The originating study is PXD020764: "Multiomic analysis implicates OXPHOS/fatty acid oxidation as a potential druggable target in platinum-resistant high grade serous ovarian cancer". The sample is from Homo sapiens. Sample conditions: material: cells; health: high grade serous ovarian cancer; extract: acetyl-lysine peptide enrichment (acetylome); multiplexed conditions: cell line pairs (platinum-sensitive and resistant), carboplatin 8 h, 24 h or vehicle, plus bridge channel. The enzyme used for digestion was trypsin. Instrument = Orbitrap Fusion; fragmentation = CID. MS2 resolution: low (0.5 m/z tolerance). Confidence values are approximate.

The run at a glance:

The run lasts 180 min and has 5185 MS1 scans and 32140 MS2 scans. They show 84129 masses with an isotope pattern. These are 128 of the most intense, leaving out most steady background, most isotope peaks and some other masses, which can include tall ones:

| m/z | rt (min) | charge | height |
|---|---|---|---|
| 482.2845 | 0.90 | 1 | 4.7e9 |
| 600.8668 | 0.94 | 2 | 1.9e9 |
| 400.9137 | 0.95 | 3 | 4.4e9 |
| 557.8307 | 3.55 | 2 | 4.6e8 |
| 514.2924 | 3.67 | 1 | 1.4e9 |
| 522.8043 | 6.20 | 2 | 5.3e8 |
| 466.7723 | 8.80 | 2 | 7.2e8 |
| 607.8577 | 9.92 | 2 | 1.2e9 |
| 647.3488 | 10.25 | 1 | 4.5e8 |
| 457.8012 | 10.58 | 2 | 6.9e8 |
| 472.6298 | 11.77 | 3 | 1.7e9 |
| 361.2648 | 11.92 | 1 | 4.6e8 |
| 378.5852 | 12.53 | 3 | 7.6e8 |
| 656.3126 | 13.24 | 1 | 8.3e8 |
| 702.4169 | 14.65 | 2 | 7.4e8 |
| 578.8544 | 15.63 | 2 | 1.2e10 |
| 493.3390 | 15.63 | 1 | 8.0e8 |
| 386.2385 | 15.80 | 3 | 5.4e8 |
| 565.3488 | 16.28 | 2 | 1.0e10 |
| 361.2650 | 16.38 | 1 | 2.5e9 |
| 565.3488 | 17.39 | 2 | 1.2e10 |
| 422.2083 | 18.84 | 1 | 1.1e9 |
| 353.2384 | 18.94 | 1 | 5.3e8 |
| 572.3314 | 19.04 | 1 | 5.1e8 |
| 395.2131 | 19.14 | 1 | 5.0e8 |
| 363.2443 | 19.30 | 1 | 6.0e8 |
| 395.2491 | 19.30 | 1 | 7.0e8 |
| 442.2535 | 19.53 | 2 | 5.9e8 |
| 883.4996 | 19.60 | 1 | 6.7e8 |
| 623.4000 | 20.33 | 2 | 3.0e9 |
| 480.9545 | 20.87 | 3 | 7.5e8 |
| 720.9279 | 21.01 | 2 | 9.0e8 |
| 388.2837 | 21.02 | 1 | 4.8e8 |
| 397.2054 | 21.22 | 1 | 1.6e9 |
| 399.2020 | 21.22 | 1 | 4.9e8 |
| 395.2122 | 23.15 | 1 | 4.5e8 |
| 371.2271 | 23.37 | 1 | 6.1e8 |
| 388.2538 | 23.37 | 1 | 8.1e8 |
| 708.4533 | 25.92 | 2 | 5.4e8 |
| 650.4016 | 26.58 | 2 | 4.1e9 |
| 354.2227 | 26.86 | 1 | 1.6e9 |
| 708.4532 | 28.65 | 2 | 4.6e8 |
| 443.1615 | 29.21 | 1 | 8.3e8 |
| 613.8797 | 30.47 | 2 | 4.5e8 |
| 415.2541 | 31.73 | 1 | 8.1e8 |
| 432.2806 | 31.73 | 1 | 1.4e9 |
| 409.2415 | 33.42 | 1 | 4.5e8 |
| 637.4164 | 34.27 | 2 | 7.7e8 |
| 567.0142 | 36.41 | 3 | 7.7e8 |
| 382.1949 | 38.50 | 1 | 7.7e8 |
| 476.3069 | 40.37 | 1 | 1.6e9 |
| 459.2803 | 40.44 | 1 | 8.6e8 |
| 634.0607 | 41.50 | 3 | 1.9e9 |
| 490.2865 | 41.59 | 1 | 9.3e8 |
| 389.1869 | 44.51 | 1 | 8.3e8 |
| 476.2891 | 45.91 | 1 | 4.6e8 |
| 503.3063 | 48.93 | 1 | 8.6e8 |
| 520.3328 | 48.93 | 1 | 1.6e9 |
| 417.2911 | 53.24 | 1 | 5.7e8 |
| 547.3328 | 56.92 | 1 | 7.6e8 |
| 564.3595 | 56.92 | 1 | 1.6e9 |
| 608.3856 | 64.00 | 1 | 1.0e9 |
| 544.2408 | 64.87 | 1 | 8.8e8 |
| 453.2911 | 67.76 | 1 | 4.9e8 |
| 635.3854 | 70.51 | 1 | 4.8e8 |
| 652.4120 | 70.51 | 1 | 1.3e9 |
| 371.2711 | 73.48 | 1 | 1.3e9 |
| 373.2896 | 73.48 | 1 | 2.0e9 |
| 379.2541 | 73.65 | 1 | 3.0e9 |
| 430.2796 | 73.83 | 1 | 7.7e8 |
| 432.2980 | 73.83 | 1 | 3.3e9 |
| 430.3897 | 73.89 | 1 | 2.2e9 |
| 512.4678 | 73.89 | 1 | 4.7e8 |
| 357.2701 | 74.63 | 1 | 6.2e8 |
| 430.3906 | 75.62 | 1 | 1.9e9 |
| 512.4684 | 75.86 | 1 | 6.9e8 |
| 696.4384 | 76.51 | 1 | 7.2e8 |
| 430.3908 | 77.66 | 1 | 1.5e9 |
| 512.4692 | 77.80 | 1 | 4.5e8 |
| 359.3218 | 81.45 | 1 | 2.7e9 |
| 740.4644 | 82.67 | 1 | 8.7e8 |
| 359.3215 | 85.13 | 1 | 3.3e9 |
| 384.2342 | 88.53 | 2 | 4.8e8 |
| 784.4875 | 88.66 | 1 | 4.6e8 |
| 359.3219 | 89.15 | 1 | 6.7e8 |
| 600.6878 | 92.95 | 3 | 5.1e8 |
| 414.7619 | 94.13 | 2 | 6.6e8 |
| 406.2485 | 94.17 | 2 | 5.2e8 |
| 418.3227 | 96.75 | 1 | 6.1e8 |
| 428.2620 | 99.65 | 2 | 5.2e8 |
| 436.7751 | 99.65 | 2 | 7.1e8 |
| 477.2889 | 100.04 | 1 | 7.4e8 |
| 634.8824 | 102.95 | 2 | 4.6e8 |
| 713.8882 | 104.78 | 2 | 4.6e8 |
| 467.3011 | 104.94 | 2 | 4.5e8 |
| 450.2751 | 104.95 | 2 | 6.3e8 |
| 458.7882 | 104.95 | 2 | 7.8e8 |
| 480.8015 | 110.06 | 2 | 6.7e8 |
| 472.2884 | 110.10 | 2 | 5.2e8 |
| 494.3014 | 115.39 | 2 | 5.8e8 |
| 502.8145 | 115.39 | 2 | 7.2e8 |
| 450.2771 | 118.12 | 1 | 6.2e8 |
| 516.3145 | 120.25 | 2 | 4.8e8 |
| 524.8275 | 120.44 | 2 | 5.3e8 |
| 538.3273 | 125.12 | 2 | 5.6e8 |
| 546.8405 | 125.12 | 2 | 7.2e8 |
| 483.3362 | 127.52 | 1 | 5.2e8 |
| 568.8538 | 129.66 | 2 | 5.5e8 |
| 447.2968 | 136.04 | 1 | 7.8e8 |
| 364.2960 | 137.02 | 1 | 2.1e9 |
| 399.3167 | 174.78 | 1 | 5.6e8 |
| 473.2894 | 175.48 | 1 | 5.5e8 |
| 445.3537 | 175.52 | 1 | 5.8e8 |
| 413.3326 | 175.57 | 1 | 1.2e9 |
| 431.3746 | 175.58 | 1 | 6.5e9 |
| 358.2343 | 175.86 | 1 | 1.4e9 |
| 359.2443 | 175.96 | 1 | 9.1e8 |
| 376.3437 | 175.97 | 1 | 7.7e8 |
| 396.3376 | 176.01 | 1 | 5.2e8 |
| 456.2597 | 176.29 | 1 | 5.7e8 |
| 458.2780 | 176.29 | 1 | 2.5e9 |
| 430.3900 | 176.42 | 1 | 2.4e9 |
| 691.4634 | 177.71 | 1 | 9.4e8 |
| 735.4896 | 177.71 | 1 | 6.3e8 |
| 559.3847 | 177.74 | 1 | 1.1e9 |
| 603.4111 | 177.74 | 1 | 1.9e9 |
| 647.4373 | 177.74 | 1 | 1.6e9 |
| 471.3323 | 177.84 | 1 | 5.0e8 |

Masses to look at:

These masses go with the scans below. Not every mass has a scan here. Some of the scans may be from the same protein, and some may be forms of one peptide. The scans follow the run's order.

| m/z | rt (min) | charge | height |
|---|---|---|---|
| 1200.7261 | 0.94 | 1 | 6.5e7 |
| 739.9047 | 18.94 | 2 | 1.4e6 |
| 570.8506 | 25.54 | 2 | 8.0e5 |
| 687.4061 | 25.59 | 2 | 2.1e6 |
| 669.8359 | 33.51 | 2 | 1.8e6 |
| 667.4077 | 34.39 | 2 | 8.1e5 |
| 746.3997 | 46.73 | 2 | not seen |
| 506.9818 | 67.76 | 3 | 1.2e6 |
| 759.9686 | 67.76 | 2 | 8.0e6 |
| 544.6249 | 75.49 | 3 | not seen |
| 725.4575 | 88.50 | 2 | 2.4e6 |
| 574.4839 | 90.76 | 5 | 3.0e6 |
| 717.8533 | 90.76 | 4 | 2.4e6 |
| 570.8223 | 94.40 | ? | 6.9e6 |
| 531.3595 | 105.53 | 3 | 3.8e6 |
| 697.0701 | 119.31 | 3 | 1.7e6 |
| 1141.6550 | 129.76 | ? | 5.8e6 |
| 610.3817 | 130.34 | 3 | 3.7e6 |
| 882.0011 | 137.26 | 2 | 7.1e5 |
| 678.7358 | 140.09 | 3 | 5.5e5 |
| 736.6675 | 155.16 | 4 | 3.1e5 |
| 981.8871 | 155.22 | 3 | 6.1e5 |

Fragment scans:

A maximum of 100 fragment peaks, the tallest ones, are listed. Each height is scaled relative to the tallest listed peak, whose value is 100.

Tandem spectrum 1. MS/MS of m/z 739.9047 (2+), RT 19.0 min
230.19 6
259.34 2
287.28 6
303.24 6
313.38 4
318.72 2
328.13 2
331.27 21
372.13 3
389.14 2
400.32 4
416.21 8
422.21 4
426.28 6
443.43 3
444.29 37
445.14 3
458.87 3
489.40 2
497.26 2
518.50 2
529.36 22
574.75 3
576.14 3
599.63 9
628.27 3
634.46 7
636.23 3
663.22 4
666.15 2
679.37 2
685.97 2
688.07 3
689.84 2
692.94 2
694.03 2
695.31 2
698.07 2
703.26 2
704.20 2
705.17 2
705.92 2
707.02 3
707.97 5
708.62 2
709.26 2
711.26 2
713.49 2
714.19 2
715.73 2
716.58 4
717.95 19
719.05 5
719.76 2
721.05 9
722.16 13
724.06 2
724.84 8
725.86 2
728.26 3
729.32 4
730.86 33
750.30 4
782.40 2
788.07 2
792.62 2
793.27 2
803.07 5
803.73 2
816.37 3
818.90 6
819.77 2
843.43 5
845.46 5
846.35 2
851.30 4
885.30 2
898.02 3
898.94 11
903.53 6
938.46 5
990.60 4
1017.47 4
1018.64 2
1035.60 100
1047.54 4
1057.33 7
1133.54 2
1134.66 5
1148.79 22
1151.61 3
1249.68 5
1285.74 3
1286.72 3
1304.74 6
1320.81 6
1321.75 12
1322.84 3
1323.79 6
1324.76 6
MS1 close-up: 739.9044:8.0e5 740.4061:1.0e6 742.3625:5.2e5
Peptide matches:
#1 (+229.16)-TLPSTSSSGSK(+42.01)R (confidence 99%)
Peaks accounted for: 1035.60 y10; 444.29 b2; 730.86 parent-H2O++; 1148.79 y11; 331.27 b1; 416.21 a2; 1304.74 b11; 303.24 a1; 903.53 b7; 938.46 y9; 1134.66 b10; 1017.47 y10-H2O; 990.60 b8; 1047.54 b9; 445.14 b2 isotope; 1286.72 b11-H2O; 1018.64 y10-H2O isotope

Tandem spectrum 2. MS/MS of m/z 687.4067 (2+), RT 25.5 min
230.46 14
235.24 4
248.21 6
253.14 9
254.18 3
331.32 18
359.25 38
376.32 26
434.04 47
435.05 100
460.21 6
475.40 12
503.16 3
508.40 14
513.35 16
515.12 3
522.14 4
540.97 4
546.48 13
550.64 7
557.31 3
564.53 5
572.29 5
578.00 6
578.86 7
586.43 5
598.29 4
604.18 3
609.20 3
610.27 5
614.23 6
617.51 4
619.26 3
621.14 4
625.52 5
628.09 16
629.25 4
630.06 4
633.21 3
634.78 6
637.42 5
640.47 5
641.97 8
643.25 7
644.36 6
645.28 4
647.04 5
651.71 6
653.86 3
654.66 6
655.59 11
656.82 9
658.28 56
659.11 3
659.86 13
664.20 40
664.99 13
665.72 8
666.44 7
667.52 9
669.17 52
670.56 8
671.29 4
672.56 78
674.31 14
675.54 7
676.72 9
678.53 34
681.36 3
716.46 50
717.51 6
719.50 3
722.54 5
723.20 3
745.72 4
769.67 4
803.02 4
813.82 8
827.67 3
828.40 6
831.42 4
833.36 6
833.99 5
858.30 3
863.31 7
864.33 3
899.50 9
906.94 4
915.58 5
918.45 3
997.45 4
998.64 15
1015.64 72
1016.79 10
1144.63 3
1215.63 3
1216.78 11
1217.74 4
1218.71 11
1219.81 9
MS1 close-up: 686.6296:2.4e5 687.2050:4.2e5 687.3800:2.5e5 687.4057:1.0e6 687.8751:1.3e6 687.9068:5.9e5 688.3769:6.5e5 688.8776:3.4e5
Peptide matches:
#1 (+229.16)-EPSDK(+42.01)AVK(+229.16) (confidence 99%)
Peaks accounted for: 1015.64 y7; 658.28 b4; 716.46 y4; 359.25 b1; 678.53 parent-H2O++; 376.32 y1; 331.32 a1; 998.64 b7 or y7-NH3; 508.40 y7++; 546.48 y3; 475.40 y2; 1016.79 y7 isotope; 899.50 b6; 717.51 y4 isotope; 828.40 b5; 659.11 b4 isotope

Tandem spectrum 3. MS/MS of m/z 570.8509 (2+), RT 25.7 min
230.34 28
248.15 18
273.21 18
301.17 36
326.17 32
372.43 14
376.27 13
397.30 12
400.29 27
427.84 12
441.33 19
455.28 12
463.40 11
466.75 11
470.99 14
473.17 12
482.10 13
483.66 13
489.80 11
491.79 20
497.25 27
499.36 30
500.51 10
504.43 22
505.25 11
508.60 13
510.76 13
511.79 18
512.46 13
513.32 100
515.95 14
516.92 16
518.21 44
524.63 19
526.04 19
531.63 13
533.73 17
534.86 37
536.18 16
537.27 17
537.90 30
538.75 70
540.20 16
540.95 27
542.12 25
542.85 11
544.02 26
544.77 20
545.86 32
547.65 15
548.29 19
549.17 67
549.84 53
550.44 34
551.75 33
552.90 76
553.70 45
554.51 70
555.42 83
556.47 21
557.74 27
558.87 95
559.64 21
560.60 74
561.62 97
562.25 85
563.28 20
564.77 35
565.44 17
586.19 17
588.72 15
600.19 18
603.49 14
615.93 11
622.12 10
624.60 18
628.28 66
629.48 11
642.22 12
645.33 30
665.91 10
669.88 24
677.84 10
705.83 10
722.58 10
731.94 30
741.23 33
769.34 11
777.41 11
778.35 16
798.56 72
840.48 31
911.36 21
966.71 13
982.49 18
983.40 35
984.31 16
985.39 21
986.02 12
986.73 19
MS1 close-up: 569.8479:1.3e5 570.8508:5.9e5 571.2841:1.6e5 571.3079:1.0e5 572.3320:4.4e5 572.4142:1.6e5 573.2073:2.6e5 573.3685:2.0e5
Peptide matches:
#1 (+229.16)-AVVEK(+42.01)PAR (confidence 99%)
Peaks accounted for: 513.32 y4; 561.62 parent-H2O++; 798.56 b5; 628.28 b4; 301.17 b1; 741.23 y6; 840.48 y7; 499.36 b3; 400.29 b2; 273.21 a1; 966.71 b7; 642.22 y5; 500.51 b3 isotope

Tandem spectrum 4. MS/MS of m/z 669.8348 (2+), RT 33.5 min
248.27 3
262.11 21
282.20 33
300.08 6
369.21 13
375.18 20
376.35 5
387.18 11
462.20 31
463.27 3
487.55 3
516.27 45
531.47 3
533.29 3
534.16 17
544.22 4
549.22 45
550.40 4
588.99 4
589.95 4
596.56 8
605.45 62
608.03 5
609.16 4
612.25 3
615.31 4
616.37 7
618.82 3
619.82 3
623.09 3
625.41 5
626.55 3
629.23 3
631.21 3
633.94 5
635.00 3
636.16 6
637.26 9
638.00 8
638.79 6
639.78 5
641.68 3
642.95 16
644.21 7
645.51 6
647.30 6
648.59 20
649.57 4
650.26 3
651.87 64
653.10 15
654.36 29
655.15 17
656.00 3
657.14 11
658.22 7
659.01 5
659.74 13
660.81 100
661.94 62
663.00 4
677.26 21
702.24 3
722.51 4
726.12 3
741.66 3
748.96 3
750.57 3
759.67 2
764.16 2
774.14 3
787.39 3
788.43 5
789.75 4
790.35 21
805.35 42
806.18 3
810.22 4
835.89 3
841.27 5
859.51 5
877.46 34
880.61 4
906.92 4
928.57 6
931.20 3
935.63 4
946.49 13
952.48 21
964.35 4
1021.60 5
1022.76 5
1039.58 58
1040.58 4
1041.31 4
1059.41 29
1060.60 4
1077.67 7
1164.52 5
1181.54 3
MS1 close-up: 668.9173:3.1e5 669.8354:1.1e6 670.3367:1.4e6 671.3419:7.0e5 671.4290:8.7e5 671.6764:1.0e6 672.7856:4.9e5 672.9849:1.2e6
Peptide matches:
#1 (+42.01)-SK(+42.01)SFQQSSLSR (confidence 99%)
Peaks accounted for: 660.81 parent-H2O++; 605.45 y10++; 1039.58 y9; 549.22 y5; 516.27 b4-H2O; 805.35 y7; 877.46 b7; 462.20 y4; 1059.41 b9-H2O; 952.48 y8; 262.11 y2; 790.35 b6; 677.26 y6; 375.18 y3; 534.16 b4; 369.21 b3-H2O; 946.49 b8-H2O; 387.18 b3; 644.21 b5-H2O; 300.08 b2; 1164.52 b10; 376.35 y3 isotope; 550.40 y5 isotope; 1040.58 y9 isotope; 964.35 b8; 1060.60 b9-H2O isotope; 787.39 y7-H2O; 463.27 y4 isotope; 806.18 y7 isotope

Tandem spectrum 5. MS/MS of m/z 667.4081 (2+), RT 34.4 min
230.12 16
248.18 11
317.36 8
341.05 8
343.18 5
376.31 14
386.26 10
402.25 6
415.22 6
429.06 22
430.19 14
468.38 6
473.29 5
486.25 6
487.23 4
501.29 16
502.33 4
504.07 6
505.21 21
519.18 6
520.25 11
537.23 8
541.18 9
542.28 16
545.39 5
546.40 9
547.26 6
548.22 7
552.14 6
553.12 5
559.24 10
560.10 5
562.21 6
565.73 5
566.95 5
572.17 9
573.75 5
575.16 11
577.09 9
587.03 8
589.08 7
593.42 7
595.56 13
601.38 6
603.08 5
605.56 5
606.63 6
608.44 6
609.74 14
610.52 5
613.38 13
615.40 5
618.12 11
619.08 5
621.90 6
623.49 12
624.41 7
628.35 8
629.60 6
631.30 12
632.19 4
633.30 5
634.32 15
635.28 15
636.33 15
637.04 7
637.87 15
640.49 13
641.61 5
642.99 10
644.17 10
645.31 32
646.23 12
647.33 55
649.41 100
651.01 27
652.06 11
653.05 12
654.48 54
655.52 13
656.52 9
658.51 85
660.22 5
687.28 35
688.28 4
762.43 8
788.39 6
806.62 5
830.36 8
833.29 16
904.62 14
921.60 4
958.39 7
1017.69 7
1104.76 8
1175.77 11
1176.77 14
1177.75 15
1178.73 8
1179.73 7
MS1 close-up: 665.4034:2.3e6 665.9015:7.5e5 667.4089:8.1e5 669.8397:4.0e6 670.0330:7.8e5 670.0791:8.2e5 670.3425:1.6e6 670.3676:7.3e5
Peptide matches:
#1 (+229.16)-SLAADTK(+42.01)K(+229.16) (confidence 99%)
Peaks accounted for: 658.51 parent-H2O++; 647.33 y3; 687.28 b5; 501.29 b3; 833.29 y5; 376.31 y1; 430.19 b2; 572.17 b4; 546.40 y2; 762.43 y4; 958.39 b7; 788.39 b6; 402.25 a2; 473.29 a3; 688.28 b5 isotope; 502.33 b3 isotope

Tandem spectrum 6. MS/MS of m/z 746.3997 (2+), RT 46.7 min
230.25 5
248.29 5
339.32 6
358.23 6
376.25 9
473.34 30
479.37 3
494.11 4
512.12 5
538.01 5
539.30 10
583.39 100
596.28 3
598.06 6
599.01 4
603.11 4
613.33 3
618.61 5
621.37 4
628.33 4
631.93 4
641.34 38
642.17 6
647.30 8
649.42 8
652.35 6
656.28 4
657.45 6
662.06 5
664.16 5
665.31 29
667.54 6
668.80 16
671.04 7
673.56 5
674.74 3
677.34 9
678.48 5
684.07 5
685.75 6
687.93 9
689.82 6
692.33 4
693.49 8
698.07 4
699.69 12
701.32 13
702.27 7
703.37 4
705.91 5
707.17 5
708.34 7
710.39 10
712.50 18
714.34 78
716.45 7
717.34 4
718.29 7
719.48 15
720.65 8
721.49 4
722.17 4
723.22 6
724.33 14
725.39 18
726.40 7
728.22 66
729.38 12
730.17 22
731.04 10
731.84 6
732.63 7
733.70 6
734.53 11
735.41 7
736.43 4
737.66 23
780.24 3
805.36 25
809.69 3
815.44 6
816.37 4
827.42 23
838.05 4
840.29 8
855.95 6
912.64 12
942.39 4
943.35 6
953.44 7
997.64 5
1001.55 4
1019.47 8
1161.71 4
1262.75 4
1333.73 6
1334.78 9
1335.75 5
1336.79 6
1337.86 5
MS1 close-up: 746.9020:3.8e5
Peptide matches:
#1 (+229.16)-TC(+57.02)GEYIYK(+229.16) (confidence 75%)
Peaks accounted for: 737.66 parent-H2O++; 539.30 y2; 677.34 b4; 376.25 y1; 840.29 b5; 953.44 b6; 652.35 y3; 358.23 y1-H2O; 815.44 y4; 1161.71 y7; 1001.55 y6; 816.37 y4 isotope

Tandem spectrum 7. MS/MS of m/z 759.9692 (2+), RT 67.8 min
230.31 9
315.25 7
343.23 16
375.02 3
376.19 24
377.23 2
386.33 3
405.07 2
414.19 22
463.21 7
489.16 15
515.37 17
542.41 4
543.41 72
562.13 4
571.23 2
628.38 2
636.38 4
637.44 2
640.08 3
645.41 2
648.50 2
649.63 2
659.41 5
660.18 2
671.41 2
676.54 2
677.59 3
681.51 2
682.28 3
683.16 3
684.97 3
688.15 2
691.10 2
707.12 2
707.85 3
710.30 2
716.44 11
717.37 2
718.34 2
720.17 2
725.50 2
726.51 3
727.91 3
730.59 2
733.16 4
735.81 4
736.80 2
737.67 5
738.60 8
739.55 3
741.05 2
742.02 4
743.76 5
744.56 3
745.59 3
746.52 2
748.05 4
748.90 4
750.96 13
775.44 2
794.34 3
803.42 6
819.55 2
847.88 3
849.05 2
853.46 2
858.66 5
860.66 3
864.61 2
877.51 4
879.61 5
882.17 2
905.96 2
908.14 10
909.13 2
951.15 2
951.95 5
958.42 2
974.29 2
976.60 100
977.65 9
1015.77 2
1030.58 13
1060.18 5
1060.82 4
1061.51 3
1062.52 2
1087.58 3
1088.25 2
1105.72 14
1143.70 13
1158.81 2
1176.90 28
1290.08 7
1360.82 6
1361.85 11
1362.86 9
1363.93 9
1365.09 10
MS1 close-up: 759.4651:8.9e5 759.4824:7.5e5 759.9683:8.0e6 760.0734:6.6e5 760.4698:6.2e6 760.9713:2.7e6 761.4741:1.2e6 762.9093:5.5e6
Peptide matches:
#1 (+229.16)-LAEPYGK(+42.01)IK(+229.16) (confidence 99%)
Peaks accounted for: 976.60 y6; 543.41 b3; 1176.90 y8; 376.19 y1; 414.19 b2; 515.37 a3; 343.23 b1; 489.16 y2 or y6++; 1105.72 y7; 1143.70 b8; 750.96 parent-H2O++; 1030.58 b7; 716.44 y4; 977.65 y6 isotope; 315.25 a1; 803.42 b5; 879.61 y5; 659.41 y3; 1087.58 y7-H2O; 386.33 a2; 860.66 b6; 717.37 y4 isotope; 775.44 a5; 377.23 y1 isotope

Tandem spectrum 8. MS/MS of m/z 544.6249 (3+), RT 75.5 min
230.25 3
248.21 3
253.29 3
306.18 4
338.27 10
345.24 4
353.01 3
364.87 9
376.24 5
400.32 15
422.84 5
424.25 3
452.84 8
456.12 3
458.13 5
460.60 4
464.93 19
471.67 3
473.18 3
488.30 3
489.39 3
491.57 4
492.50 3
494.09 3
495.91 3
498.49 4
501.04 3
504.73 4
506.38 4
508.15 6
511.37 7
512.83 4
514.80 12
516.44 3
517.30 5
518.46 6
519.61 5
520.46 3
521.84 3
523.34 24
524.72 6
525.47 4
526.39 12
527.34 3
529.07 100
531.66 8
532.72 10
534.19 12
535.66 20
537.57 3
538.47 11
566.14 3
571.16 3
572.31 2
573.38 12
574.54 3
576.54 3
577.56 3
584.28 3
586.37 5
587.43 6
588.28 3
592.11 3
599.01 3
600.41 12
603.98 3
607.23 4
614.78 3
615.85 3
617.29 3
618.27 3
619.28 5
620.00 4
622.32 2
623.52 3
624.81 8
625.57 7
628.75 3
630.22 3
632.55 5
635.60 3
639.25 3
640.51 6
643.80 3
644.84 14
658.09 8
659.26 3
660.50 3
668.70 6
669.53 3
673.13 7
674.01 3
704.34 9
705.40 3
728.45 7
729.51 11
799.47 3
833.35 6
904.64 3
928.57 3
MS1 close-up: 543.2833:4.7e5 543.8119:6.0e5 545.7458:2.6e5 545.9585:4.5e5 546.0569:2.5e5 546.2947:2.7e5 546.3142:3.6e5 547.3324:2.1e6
Peptide matches:
#1 (+229.16)-DAIAQAEMDLK(+42.01)R (confidence 99%)
Peaks accounted for: 464.93 b7++; 400.32 b6++; 573.38 y4; 600.41 b4; 729.51 b11++; 364.87 b5++; 704.34 y5; 728.45 b5; 833.35 y6; 799.47 b6; 574.54 y4 isotope; 705.40 y5 isotope; 928.57 b7

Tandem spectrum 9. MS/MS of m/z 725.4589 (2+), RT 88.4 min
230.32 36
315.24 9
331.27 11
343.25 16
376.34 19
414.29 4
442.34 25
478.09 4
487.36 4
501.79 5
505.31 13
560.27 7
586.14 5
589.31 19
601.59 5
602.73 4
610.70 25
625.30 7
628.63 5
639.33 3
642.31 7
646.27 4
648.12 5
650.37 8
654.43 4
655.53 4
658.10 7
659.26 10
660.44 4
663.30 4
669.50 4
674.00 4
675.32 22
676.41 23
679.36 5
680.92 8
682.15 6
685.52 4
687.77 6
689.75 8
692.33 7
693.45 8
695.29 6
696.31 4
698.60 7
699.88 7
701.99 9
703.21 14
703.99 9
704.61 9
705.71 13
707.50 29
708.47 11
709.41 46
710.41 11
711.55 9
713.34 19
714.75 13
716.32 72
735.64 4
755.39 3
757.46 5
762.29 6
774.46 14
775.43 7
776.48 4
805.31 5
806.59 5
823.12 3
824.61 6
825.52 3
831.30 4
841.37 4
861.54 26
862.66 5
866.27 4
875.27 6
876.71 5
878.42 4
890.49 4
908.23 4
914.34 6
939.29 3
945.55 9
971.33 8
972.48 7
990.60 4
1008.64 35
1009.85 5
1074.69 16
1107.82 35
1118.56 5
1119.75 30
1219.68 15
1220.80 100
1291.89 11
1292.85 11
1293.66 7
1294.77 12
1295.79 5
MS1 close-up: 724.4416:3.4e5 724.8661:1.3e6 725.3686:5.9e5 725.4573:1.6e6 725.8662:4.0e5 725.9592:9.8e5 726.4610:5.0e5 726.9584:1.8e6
Peptide matches:
#1 (+229.16)-IVFSVK(+42.01)EK(+229.16) (confidence 99%)
Peaks accounted for: 716.32 parent-H2O++; 1008.64 y6; 1107.82 y7; 861.54 y5; 442.34 b2; 676.41 b4; 675.32 y3; 589.31 b3; 376.34 y1; 343.25 b1; 1074.69 b7; 774.46 y4; 505.31 y2; 945.55 b6; 315.24 a1; 862.66 y5 isotope; 414.29 a2; 990.60 y6-H2O; 487.36 y2-H2O

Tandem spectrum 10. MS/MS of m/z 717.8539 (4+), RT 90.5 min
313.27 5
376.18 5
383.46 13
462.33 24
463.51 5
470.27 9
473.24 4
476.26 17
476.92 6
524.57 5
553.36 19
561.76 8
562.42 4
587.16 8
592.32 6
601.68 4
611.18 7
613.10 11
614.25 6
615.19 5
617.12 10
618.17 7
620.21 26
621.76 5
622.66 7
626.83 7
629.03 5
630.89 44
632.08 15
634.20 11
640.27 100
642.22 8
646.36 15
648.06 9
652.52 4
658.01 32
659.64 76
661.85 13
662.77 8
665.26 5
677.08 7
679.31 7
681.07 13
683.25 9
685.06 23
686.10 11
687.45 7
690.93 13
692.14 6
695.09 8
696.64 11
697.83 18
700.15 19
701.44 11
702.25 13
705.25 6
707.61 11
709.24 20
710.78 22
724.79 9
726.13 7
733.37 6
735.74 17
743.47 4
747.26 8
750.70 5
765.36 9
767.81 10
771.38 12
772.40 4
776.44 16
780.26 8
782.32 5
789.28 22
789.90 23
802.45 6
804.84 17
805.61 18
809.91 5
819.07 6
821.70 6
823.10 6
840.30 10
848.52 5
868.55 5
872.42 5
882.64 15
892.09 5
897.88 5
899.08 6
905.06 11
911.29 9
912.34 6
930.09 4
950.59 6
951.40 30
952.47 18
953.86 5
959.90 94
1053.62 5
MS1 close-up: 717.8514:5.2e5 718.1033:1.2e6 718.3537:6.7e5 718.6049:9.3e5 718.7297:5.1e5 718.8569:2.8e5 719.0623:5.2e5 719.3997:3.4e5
Peptide matches:
#1 (+229.16)-HGHFGWPGWEMGPPGNWSPRPPR (confidence 99%)
Peaks accounted for: 640.27 y17+++; 959.90 y17++; 659.64 y12++; 630.89 y11++; 951.40 b6; 789.28 y14++; 709.24 y6; 553.36 b8++; 952.47 b6 isotope; 804.84 b12++; 476.26 b6++; 776.44 b11++; 882.64 y15++; 646.36 b9++; 383.46 b5++; 765.36 b5; 911.29 y16++; 724.79 y13++

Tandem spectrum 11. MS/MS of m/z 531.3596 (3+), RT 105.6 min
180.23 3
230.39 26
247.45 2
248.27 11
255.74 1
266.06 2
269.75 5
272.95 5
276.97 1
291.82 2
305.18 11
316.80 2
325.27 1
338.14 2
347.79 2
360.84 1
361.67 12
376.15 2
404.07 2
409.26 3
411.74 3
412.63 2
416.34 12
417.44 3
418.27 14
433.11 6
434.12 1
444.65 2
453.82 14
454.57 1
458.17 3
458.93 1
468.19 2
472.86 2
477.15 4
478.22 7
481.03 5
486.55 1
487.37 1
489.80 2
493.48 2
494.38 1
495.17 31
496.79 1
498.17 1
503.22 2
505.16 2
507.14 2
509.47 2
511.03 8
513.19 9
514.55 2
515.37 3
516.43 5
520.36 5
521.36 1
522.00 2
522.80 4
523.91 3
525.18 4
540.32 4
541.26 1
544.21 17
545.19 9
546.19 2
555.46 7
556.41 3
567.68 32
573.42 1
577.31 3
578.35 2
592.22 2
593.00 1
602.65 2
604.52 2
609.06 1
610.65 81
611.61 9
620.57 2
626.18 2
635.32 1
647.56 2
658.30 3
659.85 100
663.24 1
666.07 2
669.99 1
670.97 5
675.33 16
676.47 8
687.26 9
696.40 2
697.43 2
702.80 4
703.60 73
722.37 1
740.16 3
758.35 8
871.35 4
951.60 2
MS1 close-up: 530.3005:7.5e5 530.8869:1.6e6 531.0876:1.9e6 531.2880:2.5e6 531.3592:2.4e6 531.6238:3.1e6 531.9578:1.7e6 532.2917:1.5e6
Peptide matches: no peptide assigned

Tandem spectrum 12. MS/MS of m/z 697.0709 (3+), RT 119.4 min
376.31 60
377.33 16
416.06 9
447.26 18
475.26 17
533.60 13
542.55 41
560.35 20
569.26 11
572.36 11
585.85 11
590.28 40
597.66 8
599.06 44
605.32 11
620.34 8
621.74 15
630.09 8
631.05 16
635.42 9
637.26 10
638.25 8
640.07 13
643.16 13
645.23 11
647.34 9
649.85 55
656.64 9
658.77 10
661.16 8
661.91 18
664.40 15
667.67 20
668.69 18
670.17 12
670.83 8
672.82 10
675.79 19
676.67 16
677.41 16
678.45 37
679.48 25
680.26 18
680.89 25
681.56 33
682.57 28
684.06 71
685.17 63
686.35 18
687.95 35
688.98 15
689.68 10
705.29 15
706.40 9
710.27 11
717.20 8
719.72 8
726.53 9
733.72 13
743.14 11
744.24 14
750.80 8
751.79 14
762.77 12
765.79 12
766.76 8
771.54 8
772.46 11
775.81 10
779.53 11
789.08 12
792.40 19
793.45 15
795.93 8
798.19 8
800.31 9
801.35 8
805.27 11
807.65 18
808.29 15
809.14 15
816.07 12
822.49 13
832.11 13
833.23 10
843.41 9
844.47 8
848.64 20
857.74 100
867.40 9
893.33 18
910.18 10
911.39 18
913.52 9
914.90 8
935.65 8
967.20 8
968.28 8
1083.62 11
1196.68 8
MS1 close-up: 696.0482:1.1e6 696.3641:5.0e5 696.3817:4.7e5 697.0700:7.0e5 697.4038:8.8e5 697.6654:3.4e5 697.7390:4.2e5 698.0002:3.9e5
Peptide matches:
#1 (+229.16)-SVPTWLK(+42.01)LTSDDVK(+229.16) (confidence 99%)
Peaks accounted for: 857.74 b13++; 684.06 b10-H2O++; 376.31 y1; 649.85 b9++; 599.06 b8++; 542.55 b7++; 590.28 y3; 792.40 y5; 893.33 y6; 475.26 y2; 377.33 y1 isotope; 705.29 y4; 789.08 y11++; 1083.62 b7; 645.23 y9++; 913.52 b6; 800.31 b5; 706.40 y4 isotope; 1196.68 b8

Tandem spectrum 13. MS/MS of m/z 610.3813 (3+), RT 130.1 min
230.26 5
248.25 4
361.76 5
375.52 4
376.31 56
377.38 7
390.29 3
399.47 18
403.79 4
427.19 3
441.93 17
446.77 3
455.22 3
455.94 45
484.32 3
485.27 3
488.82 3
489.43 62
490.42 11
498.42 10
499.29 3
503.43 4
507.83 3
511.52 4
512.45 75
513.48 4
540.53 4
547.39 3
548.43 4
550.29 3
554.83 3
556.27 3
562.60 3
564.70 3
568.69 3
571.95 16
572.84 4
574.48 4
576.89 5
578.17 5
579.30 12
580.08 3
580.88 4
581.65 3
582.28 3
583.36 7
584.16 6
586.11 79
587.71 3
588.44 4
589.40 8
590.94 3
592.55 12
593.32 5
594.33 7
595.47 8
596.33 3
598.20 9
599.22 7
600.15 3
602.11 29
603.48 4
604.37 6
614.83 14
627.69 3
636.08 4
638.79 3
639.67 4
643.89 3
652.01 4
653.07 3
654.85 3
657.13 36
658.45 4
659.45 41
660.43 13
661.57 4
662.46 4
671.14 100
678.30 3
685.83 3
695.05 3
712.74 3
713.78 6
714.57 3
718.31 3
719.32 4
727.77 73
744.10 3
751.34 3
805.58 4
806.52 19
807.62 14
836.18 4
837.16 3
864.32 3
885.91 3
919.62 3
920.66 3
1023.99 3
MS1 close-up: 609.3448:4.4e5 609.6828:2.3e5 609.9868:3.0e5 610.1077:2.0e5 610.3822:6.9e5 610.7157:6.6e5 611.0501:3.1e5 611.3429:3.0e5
Peptide matches:
#1 (+229.16)-TLHTDILFGLIK(+229.16) (confidence 99%)
Peaks accounted for: 671.14 b10++; 586.11 b8++; 512.45 b7++; 727.77 b11++; 489.43 y2; 376.31 y1; 455.94 b6++; 659.45 y4; 806.52 y5; 399.47 b5++; 614.83 b9++; 660.43 y4 isotope; 490.42 y2 isotope; 377.38 y1 isotope; 919.62 y6

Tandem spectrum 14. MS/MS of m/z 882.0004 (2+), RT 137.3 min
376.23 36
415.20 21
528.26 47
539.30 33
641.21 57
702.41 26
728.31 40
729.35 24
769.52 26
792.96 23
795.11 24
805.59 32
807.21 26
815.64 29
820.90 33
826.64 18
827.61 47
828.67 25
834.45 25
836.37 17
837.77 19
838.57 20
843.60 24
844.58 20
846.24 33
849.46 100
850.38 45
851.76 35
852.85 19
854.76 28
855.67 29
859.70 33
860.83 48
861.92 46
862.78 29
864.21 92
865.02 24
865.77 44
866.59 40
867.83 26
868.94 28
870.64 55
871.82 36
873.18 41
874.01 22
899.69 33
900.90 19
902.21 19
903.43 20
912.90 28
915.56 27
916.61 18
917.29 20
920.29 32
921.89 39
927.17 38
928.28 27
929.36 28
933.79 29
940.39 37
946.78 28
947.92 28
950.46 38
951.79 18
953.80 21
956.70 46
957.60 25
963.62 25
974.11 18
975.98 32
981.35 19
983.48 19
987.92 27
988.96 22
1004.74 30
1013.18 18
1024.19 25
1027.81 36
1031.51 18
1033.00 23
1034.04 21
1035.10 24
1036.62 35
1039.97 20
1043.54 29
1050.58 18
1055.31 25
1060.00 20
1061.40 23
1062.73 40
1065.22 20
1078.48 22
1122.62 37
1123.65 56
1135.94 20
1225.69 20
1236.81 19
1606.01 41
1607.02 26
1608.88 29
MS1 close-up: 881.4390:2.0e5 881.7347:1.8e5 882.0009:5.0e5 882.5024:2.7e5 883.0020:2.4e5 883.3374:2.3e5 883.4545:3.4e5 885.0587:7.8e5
Peptide matches:
#1 (+229.16)-GQLLSWFYYK(+229.16) (confidence 90%)
Peaks accounted for: 849.46 y4; 641.21 b4; 528.26 b3; 850.38 y4 isotope; 873.18 parent-H2O++; 728.31 b5; 1122.62 y6; 376.23 y1; 539.30 y2; 1043.54 b7-H2O; 702.41 y3; 729.35 b5 isotope; 1061.40 b7; 415.20 b2

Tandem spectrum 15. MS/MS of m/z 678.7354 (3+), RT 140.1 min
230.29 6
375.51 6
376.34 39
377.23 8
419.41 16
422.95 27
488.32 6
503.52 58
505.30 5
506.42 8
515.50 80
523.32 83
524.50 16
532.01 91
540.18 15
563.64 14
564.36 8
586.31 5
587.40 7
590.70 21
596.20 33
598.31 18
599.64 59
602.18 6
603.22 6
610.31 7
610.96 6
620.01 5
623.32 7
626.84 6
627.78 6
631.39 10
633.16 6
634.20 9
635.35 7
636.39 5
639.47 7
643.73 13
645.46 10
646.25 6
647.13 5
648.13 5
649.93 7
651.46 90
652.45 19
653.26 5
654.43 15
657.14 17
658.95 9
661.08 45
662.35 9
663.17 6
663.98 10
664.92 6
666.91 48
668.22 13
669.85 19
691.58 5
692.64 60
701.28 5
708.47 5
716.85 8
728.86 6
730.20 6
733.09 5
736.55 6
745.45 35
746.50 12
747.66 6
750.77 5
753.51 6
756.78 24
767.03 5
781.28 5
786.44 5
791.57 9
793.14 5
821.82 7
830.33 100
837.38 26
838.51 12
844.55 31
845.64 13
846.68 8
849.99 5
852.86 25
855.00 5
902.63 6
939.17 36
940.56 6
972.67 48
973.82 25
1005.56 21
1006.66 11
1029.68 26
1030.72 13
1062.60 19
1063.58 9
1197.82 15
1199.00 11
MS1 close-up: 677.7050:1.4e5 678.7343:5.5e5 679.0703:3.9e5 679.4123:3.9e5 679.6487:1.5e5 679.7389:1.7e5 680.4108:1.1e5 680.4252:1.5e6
Peptide matches:
#1 (+229.16)-VVAVFVQGPAWQFK(+229.16) (confidence 99%)
Peaks accounted for: 830.33 b13++; 532.01 y7++; 651.46 y3; 523.32 y2; 515.50 b8++; 692.64 b11++; 599.64 b10++; 503.52 y6++; 972.67 b7; 376.34 y1; 745.45 b5; 596.20 y8++; 844.55 b6; 837.38 y4; 1029.68 b8; 973.82 b7 isotope; 756.78 b12++; 1005.56 y6; 652.45 y3 isotope; 1062.60 y7; 598.31 b4; 524.50 y2 isotope; 419.41 y4++; 1197.82 b10; 845.64 b6 isotope; 1030.72 b8 isotope; 746.50 b5 isotope; 838.51 y4 isotope; 1006.66 y6 isotope; 1199.00 b10 isotope; 645.46 y9++; 1063.58 y7 isotope; 506.42 b8-H2O++ or y2-NH3; 377.23 y1 isotope; 505.30 y2-H2O

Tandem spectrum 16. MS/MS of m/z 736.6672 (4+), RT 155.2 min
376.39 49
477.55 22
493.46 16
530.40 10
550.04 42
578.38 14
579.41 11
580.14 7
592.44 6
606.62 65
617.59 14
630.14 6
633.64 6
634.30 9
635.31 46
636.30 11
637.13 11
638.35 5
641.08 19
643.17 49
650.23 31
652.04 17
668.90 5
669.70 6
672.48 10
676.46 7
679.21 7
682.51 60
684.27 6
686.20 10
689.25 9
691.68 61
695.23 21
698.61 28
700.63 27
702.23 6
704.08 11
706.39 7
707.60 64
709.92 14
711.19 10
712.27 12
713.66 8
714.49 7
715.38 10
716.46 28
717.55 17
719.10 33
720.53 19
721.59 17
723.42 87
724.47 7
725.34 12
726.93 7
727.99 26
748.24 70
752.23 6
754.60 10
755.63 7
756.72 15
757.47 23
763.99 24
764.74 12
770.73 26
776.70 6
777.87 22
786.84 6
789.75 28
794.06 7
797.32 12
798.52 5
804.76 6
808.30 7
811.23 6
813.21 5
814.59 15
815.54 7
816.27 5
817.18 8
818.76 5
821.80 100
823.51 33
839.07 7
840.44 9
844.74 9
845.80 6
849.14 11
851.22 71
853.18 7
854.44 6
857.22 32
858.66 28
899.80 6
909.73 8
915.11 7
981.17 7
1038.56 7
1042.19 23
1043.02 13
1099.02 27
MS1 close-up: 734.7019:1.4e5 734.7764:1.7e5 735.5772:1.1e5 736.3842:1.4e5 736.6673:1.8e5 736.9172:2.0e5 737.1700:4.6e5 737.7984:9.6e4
Peptide matches:
#1 (+229.16)-NDHLYILLSTLEPTDAGILGTTK(+229.16) (confidence 99%)
Peaks accounted for: 821.80 b12++; 748.24 y5 or b11-H2O++; 606.62 b8++; 376.39 y1; 635.31 y4; 550.04 b7++; 823.51 y14++; 650.23 b9++; 716.46 y12++; 700.63 b10++; 1042.19 b17++; 652.04 y11++; 493.46 b6++; 578.38 y3; 636.30 y4 isotope; 854.44 b5-H2O

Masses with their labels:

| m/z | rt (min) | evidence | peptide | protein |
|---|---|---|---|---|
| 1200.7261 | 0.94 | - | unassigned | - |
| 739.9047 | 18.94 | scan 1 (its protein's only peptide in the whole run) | (+229.16)-TLPSTSSSGSK(+42.01)R | NFIC (rests on one peptide) |
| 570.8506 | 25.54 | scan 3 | (+229.16)-AVVEK(+42.01)PAR | DHX16 |
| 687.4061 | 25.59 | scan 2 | (+229.16)-EPSDK(+42.01)AVK(+229.16) | MATR3 |
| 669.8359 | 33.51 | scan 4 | (+42.01)-SK(+42.01)SFQQSSLSR | MATR3 |
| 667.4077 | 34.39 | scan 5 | (+229.16)-SLAADTK(+42.01)K(+229.16) | MAGED2 |
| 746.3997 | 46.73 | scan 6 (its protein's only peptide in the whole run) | (+229.16)-TC(+57.02)GEYIYK(+229.16) (uncertain) | YJU2, if the peptide is right (rests on one peptide) |
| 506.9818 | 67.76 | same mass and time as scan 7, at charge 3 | (+229.16)-LAEPYGK(+42.01)IK(+229.16) | MATR3 |
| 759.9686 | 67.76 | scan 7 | (+229.16)-LAEPYGK(+42.01)IK(+229.16) | MATR3 |
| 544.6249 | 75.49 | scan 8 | (+229.16)-DAIAQAEMDLK(+42.01)R | MCU |
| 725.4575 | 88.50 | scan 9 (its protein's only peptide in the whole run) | (+229.16)-IVFSVK(+42.01)EK(+229.16) | PAXBP1 (rests on one peptide) |
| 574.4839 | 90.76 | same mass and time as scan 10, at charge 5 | (+229.16)-HGHFGWPGWEMGPPGNWSPRPPR | SQSTM1 |
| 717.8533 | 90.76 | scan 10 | (+229.16)-HGHFGWPGWEMGPPGNWSPRPPR | SQSTM1 |
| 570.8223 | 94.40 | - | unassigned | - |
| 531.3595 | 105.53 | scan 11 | unassigned | - |
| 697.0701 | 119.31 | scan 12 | (+229.16)-SVPTWLK(+42.01)LTSDDVK(+229.16) | RPS13 |
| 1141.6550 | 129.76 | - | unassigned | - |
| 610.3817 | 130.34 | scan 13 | (+229.16)-TLHTDILFGLIK(+229.16) | DHX16 |
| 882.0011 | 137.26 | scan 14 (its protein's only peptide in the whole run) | (+229.16)-GQLLSWFYYK(+229.16) | FOCAD (rests on one peptide) |
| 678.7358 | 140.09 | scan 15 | (+229.16)-VVAVFVQGPAWQFK(+229.16) | CDC73 |
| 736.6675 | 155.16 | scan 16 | (+229.16)-NDHLYILLSTLEPTDAGILGTTK(+229.16) | MAGED2 |
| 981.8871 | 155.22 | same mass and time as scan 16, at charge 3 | (+229.16)-NDHLYILLSTLEPTDAGILGTTK(+229.16) | MAGED2 |

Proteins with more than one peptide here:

- Scans 2, 4 and 7: 3 peptides of Matrin-3 (MATR3, P43243). These scans cover residues 2-12, 516-524 and 694-701 of its 847 residues.
- Scans 3 and 13: 2 peptides of Pre-mRNA-splicing factor ATP-dependent RNA helicase DHX16 (DHX16, O60231). These scans cover residues 74-81 and 526-537 of its 1041 residues.
- Scans 5 and 16: 2 peptides of Melanoma-associated antigen D2 (MAGED2, Q9UNF1). These scans cover residues 101-108 and 342-364 of its 606 residues.